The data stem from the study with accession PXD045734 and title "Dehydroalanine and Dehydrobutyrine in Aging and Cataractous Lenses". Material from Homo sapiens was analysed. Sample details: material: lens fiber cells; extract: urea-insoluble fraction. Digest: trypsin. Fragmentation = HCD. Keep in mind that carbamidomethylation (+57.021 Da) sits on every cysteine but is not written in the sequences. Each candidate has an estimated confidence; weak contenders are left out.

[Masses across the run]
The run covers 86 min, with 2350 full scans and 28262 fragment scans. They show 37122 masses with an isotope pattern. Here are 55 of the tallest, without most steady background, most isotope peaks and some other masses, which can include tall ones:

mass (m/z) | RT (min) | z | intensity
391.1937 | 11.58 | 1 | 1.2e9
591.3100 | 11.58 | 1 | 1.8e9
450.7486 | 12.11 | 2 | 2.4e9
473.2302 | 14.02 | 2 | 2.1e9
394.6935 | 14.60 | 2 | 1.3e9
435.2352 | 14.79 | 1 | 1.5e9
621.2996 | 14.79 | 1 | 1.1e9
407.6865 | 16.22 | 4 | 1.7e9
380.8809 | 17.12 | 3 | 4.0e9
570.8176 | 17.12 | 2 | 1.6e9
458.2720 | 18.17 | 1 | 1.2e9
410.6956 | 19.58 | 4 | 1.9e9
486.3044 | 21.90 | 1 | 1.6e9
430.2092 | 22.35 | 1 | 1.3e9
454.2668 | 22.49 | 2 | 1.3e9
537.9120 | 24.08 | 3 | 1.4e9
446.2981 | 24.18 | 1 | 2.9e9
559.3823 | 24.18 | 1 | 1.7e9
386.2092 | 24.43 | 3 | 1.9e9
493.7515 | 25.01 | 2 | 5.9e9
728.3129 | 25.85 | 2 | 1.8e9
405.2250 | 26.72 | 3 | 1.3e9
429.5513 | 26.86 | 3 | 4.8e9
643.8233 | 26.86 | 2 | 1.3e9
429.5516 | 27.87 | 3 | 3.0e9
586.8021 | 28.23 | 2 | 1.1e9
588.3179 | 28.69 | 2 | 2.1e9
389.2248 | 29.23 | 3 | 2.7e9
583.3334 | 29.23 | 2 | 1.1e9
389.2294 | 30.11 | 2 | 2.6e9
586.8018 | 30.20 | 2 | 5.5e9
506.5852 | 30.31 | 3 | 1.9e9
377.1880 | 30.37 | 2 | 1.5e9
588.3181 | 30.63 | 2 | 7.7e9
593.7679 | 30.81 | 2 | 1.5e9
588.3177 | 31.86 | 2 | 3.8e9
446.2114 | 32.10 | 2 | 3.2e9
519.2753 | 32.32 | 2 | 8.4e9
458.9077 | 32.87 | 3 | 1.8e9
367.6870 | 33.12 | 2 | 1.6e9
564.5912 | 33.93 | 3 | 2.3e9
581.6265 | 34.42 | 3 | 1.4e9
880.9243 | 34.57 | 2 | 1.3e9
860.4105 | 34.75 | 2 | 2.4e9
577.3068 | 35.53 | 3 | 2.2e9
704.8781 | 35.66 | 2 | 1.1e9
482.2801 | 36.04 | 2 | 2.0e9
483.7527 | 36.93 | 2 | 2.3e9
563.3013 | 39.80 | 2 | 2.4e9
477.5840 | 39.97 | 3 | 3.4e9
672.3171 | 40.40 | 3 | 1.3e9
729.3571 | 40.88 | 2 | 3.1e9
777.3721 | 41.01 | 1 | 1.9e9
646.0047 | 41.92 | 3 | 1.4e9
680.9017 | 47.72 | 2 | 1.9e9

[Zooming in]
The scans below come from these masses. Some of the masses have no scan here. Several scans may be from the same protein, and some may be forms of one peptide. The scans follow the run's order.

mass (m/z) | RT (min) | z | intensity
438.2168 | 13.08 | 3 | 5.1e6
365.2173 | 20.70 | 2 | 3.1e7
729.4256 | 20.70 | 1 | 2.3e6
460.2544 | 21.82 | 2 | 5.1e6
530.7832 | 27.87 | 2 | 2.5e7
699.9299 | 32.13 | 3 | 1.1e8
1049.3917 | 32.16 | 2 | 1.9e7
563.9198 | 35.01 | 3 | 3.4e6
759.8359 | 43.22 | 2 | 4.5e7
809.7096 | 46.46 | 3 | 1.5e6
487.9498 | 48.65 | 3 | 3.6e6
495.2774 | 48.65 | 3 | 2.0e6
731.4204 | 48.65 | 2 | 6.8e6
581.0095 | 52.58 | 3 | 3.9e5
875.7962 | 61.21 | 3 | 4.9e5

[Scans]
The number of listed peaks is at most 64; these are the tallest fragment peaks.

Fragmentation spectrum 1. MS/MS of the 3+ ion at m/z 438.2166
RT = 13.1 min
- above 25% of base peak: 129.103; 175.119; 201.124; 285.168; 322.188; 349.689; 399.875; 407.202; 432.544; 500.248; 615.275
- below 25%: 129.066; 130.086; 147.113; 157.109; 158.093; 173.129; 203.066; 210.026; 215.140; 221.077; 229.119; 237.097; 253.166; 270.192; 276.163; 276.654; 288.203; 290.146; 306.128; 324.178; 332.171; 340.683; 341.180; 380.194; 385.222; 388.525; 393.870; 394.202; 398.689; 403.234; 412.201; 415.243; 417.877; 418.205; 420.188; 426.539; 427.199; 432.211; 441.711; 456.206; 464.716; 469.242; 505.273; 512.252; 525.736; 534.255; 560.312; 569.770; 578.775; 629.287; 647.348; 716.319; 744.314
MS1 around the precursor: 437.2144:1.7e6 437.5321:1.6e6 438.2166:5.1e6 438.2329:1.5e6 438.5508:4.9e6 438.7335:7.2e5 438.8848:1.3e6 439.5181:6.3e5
Suggested sequence: DLRN(deam)DEHTRR
Posterior probability: 0.99
Protein: Transforming protein RhoA (RHOA, P61586)
Assignments:
157.109  y1-H2O
158.093  y1-NH3
175.119  y1
201.124  a2
229.119  b2
270.192  int LR
276.163  y4-H2O²⁺
276.654  y4-NH3²⁺
285.168  y4²⁺
340.683  y5-H2O²⁺
341.180  y5-NH3²⁺
349.689  y5²⁺
385.222  b3
398.689  y6-NH3²⁺
399.875  y9³⁺
407.202  y6²⁺
415.243  y3-NH3
432.211  p-H2O³⁺
432.544  p-NH3³⁺
456.206  y7-NH3²⁺
464.716  y7²⁺
500.248  b4
534.255  y8-NH3²⁺
569.770  b9²⁺
615.275  b5
716.319  a6
744.314  b6

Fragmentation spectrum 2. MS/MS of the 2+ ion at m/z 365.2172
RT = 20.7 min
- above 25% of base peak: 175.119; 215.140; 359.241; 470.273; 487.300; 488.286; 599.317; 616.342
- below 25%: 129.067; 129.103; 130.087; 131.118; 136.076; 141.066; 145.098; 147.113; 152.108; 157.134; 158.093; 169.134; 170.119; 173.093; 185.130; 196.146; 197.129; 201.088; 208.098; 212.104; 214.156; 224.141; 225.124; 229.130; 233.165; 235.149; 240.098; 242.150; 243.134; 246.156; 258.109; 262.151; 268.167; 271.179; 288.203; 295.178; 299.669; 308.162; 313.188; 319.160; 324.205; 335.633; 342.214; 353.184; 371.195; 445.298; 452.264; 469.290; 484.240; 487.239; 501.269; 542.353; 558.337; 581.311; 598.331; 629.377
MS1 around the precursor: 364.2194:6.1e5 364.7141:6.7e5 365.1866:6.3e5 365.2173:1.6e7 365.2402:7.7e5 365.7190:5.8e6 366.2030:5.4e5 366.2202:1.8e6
Suggested sequence: LEAGLAR
Posterior probability: 0.98
Protein: Phosphatidylglycerophosphatase and protein-tyrosine phosphatase 1 (PTPMT1, Q8WUK0)
Assignments:
129.067  int AG
157.134  int LA-CO
158.093  y1-NH3
173.093  int EA-CO
175.119  y1
185.130  int LA
201.088  int EA
215.140  a2
225.124  b2-H2O
229.130  y2-NH3
240.098  int EAG-H2O
242.150  int AGL
243.134  b2
246.156  y2
258.109  int EAG
299.669  y6-H2O²⁺
313.188  int AGLA
342.214  y3-NH3
353.184  b4-H2O
359.241  y3
371.195  b4
470.273  y5-NH3
487.300  y5
598.331  y6-H2O
599.317  y6-NH3
616.342  y6

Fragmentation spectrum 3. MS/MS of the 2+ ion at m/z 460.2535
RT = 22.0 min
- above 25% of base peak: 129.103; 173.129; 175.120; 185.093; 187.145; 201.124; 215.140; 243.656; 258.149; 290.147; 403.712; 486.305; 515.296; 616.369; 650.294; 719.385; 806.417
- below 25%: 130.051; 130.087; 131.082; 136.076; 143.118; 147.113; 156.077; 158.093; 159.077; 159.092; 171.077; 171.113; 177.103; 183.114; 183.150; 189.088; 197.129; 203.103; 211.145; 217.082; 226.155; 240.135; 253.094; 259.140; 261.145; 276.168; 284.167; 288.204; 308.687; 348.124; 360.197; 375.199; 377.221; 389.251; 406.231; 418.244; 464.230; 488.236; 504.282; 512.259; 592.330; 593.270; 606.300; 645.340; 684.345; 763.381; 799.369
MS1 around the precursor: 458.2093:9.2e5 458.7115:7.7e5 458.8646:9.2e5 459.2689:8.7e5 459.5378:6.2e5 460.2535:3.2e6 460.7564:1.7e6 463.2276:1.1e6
Suggested sequence: ISGFPKN(deam)R
Posterior probability: 0.85
Runners-up: LSGFPKN(deam)R (prob. 0.10)
I/L variants: identical fragment masses.
Protein: L-lactate dehydrogenase A chain (LDHA, P00338) (or a close relative)
Assignments, assuming the first:
158.093  y1-NH3
173.129  a2
175.120  y1
183.114  b2-H2O
201.124  b2
240.135  b3-H2O
258.149  b3
290.147  y2
360.197  y6²⁺
403.712  y7²⁺
418.244  y3
515.296  y4
645.340  y5-NH3
719.385  y6
806.417  y7

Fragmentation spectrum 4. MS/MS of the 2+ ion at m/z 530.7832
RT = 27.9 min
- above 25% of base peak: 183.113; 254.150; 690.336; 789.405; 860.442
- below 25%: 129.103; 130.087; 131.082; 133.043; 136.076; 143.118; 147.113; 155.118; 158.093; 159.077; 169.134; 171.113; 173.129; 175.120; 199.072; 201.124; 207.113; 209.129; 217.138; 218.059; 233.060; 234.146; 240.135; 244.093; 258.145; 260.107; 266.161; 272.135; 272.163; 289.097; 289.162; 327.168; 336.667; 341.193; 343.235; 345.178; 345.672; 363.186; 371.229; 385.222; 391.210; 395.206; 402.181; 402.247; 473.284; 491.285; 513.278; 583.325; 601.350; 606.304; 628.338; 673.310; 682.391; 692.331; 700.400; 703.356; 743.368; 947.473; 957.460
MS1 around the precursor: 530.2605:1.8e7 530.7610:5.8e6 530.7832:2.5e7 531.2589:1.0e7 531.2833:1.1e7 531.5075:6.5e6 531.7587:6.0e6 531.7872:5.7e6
Suggested sequence: LSAVCGALGGR
Posterior probability: 0.99
Protein: Succinate dehydrogenase [ubiquinone] cytochrome b small subunit, mitochondrial (SDHD, O14521)
Assignments:
131.082  int SA-CO
133.043  Imm-C(cam)
143.118  int AV-CO
158.093  y1-NH3
159.077  int SA
171.113  int AV
173.129  a2
175.120  y1
183.113  b2-H2O
201.124  b2
218.059  int CG
240.135  int SAV-H2O
254.150  b3-H2O
258.145  int SAV
260.107  int VC
272.135  y3-NH3
272.163  b3
289.097  int CGA
289.162  y3
343.235  a4
345.672  y7²⁺
371.229  b4
385.222  y4-NH3
395.206  y8²⁺
402.181  int CGAL
402.247  y4
473.284  y5
513.278  y6-NH3
673.310  y7-NH3
690.336  y7
789.405  y8
860.442  y9
947.473  y10

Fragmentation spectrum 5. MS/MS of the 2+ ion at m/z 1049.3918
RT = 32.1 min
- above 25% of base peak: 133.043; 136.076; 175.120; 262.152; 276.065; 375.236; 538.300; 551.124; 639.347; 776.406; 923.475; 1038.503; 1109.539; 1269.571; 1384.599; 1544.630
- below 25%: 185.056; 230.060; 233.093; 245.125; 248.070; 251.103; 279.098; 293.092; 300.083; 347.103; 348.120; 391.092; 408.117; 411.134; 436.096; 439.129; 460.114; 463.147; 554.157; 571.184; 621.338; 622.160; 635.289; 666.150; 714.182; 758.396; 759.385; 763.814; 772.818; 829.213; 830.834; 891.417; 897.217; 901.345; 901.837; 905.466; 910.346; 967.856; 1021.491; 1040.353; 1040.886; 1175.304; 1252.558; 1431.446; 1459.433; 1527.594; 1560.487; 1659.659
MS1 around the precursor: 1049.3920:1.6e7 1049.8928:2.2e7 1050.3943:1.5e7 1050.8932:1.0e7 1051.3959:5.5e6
Suggested sequence: YDCDCDCADFHTYLSR
Posterior probability: 0.99
Protein: Gamma-crystallin S (CRYGS, P22914)
Assignments:
133.043  Imm-C(cam)
136.076  Imm-Y
175.120  y1
245.125  y2-NH3
248.070  int DC-CO
251.103  a2
262.152  y2
276.065  int DC
279.098  b2
347.103  int DCA
375.236  y3
391.092  int DCD
411.134  a3
436.096  int CDC
439.129  b3
538.300  y4
551.124  int DCDC
554.157  b4
621.338  y5-H2O
635.289  y10²⁺
639.347  y5
714.182  b5
758.396  y6-H2O
759.385  y6-NH3
763.814  y12-H2O²⁺
772.818  y12²⁺
776.406  y6
829.213  b6
901.345  y14-H2O²⁺
901.837  y14-NH3²⁺
905.466  y7-H2O
910.346  y14²⁺
923.475  y7
967.856  y15²⁺
1038.503  y8
1040.886  p-NH3²⁺
1109.539  y9
1175.304  b9
1269.571  y10
1384.599  y11
1431.446  a11
1459.433  b11
1527.594  y12-NH3
1544.630  y12
1560.487  b12
1659.659  y13

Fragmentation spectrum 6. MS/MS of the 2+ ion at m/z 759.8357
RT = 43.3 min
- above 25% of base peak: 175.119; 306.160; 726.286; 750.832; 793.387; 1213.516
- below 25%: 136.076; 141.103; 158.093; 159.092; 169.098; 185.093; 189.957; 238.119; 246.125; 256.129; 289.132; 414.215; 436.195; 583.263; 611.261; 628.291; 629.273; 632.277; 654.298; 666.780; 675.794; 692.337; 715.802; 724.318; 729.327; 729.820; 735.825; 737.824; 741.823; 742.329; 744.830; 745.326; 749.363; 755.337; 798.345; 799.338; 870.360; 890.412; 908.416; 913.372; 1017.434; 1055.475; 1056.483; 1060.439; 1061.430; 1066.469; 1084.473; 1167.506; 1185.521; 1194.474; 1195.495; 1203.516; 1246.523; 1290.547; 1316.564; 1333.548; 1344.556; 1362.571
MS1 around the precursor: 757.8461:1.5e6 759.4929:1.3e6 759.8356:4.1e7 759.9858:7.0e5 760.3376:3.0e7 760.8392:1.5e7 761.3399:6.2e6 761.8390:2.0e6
Suggested sequence: unknown

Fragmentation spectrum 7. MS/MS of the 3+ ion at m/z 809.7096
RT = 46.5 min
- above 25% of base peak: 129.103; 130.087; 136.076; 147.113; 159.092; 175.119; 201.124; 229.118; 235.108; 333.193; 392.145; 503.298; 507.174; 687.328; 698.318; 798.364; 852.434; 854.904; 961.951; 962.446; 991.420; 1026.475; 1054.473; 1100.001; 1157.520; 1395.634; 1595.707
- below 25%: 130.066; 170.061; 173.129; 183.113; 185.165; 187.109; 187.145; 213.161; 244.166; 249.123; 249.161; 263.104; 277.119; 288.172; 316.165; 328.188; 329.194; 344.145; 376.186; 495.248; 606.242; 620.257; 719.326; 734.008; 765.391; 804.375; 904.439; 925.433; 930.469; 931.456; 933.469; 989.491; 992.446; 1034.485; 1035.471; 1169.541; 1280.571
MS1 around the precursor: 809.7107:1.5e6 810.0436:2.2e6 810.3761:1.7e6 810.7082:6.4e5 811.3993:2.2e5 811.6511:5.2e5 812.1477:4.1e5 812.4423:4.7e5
Suggested sequence: IDFEDVIAEPEGTHSFDGIWK with a sodium ion in place of a proton (+21.982 Da); the site is not settled
Posterior probability: 0.90
Protein: Caveolin-1 (CAV1, Q03135)
Assignments:
129.103  y1-H2O
130.087  y1-NH3
147.113  y1
159.092  Imm-W
185.165  int VI-CO
201.124  a2
213.161  int VI
229.118  b2
235.108  int SF
249.123  int FE-CO
263.104  int DF
277.119  int FE
316.165  y2-NH3
328.188  int DVI
333.193  y2
344.145  int EDV
376.186  b3
392.145  int DFE
495.248  y8²⁺
503.298  y4
507.174  int DFED
620.257  b5
687.328  y12²⁺
719.326  b6
765.391  y6
798.364  y14²⁺
852.434  y7
854.904  y15²⁺
904.439  y16²⁺
961.951  y17²⁺
962.446  y17²⁺+i
989.491  y8
991.420  b18²⁺
1026.475  y18²⁺
1054.473  b9
1100.001  y19²⁺
1157.520  y20²⁺
1280.571  b11
1595.707  y14

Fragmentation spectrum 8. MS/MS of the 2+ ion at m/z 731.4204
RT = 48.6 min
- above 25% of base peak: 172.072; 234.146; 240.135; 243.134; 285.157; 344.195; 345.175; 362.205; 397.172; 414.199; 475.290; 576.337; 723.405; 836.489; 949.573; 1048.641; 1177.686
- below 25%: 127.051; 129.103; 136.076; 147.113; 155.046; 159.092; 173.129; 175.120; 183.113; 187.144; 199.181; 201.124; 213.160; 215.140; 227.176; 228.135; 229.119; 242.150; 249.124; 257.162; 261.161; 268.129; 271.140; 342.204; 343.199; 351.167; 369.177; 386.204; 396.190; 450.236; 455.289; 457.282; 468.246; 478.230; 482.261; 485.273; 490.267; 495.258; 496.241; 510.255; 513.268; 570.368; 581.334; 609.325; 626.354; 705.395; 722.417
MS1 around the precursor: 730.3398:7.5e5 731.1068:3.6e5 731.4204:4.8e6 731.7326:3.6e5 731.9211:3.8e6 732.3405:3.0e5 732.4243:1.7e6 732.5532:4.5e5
Suggested sequence: GNLEVLLFTIQSK
Posterior probability: 0.99
Protein: Spectrin beta chain, non-erythrocytic 1 (SPTBN1, Q01082) (or a close relative)
Assignments:
129.103  y1-H2O
147.113  y1
155.046  b2-NH3
172.072  b2
187.144  int TI-CO
199.181  int LL-CO
201.124  int EV-CO
213.160  int VL
215.140  int TI
227.176  int LL
228.135  int NL
229.119  int EV
234.146  y2
242.150  int IQ
243.134  int LE
249.124  int FT
257.162  a3
261.161  int LF
268.129  b3-NH3
285.157  b3
342.204  int LEV
343.199  int TIQ
344.195  y3-H2O
345.175  y3-NH3
362.205  y3
386.204  a4
396.190  b4-H2O
397.172  b4-NH3
414.199  b4
455.289  int LEVL
457.282  y4-H2O
475.290  y4
485.273  a5
490.267  int FTIQ
495.258  b5-H2O
496.241  b5-NH3
513.268  b5
576.337  y5
609.325  b6-NH3
626.354  b6
705.395  y6-H2O
722.417  p-H2O²⁺
723.405  y6
836.489  y7
949.573  y8
1048.641  y9
1177.686  y10

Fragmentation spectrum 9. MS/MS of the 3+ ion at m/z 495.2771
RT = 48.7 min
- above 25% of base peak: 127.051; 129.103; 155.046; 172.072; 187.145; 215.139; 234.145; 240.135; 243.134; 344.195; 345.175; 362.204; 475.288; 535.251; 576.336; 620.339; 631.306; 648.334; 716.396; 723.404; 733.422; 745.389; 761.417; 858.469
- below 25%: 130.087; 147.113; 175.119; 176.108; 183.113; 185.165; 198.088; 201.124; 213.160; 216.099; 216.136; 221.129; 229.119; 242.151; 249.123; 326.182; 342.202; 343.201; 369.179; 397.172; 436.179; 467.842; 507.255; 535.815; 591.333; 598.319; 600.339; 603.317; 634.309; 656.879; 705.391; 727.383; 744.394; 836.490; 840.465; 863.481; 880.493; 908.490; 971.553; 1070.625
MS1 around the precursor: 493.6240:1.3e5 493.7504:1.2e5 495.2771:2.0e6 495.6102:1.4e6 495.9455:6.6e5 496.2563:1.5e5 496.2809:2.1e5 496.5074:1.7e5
Compared with scan 8, this peptide measures about 21.98 Da heavier. Recurring here: scan 8's b2, y1, y2, y3, y4, y5, y6 and y7. Shifted by that mass: scan 8's b4 to 436.179, b5 to 535.251, b6 to 648.334.
Suggested sequence: GNLEVLLFTIQSK with a sodium ion in place of a proton (+21.982 Da); the site is not settled
Posterior probability: 0.90
Protein: Spectrin beta chain, non-erythrocytic 1 (SPTBN1, Q01082) (or a close relative)
Assignments:
129.103  y1-H2O
130.087  y1-NH3
147.113  y1
155.046  b2-NH3
172.072  b2
185.165  int VL-CO
187.145  int TI-CO
198.088  int QS-H2O
213.160  int VL
215.139  int TI
216.099  int QS
216.136  y2-H2O
221.129  int FT-CO
234.145  y2
242.151  int IQ
249.123  int FT
343.201  int TIQ
344.195  y3-H2O
345.175  y3-NH3
362.204  y3
436.179  b4
475.288  y4
507.255  a5
535.251  b5
576.336  y5
591.333  y10-H2O²⁺
600.339  y10²⁺
620.339  a6
631.306  b6-NH3
648.334  b6
656.879  y11²⁺
705.391  y6-H2O
723.404  y6
733.422  a7
744.394  b7-NH3
761.417  b7
836.490  y7
880.493  a8
908.490  b8

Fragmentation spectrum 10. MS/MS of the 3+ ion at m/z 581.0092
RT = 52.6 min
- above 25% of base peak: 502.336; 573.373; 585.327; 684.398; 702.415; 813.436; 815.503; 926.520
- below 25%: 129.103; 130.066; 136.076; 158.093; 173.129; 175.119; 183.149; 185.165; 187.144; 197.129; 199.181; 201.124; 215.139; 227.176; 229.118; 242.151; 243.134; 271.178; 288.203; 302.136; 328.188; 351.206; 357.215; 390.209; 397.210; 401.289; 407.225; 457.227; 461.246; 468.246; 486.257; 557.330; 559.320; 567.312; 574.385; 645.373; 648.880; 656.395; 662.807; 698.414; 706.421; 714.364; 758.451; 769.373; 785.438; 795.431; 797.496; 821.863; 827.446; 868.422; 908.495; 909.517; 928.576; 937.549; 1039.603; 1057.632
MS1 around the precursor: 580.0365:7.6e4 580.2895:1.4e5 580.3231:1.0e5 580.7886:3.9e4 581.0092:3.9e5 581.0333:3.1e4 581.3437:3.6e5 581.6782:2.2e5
Suggested sequence: KEVEVVEIIQ(deam)ATIIR
Posterior probability: 0.99
Protein: Major vault protein (MVP, Q14764)
Assignments:
158.093  y1-NH3
175.119  y1
187.144  int TI-CO
197.129  int TI-H2O
199.181  int II-CO
201.124  int EV-CO
215.139  int TI
227.176  int II
229.118  int EV
243.134  int EI
271.178  y2-NH3
288.203  y2
302.136  int Q(deam)AT
328.188  int VEV
357.215  b3
401.289  y3
407.225  b7²⁺
457.227  int EVEV
468.246  b4-H2O
486.257  b4
502.336  y4
557.330  a5
567.312  b5-H2O
573.373  y5
585.327  b5
656.395  a6
684.398  b6
702.415  y6
785.438  a7
795.431  b7-H2O
797.496  y7-H2O
813.436  b7
815.503  y7
926.520  b8
928.576  y8
1039.603  b9
1057.632  y9

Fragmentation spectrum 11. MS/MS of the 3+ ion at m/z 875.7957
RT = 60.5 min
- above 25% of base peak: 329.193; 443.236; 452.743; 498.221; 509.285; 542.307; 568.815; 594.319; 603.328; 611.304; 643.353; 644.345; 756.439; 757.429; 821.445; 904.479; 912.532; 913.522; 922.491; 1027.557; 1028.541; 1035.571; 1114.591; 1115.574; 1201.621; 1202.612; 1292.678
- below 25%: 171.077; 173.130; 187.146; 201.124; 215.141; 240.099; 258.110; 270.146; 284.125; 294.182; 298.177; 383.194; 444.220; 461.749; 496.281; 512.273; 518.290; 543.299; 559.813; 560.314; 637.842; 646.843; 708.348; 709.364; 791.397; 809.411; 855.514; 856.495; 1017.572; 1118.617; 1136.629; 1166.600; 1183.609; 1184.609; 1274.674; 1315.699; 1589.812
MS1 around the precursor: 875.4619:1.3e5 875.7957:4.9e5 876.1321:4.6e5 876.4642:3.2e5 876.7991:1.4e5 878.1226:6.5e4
Suggested sequence: no peptide assigned
Some peaks fit a peptide that may have been co-isolated: IPADVDPLTITSSLSSDGVLTVNGPR (3+), giving y3 329.193, y4 443.236, y5 542.307, b6 611.304, y6 643.353, y7 756.439, b8 821.445, y9 912.532, b9 922.491, y10 1027.557, b10 1035.571, y11 1114.591, y12 1201.621, y16 1589.812

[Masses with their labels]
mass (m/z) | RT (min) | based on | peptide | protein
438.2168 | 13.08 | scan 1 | DLRN(deam)DEHTRR | RHOA
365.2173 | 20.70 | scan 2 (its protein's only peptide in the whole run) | LEAGLAR | PTPMT1 (rests on one peptide)
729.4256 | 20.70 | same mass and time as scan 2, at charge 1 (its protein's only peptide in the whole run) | LEAGLAR | PTPMT1 (rests on one peptide)
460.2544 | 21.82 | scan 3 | ISGFPKN(deam)R | LDHA (or a close relative)
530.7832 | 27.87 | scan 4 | LSAVCGALGGR | SDHD
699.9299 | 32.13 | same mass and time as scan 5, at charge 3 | YDCDCDCADFHTYLSR | CRYGS
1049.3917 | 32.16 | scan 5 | YDCDCDCADFHTYLSR | CRYGS
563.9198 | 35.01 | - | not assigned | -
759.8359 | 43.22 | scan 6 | not assigned | -
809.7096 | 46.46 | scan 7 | IDFEDVIAEPEGTHSFDGIWK, carrying a sodium ion in place of a proton (+21.982 Da) at an undetermined site | CAV1
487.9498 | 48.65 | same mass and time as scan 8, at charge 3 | GNLEVLLFTIQSK | SPTBN1 (or a close relative)
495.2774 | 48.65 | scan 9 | GNLEVLLFTIQSK with a sodium ion in place of a proton (+21.982 Da); the site is not settled | SPTBN1 (or a close relative)
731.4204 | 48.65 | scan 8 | GNLEVLLFTIQSK | SPTBN1 (or a close relative)
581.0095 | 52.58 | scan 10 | KEVEVVEIIQ(deam)ATIIR | MVP
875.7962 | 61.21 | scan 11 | not assigned | -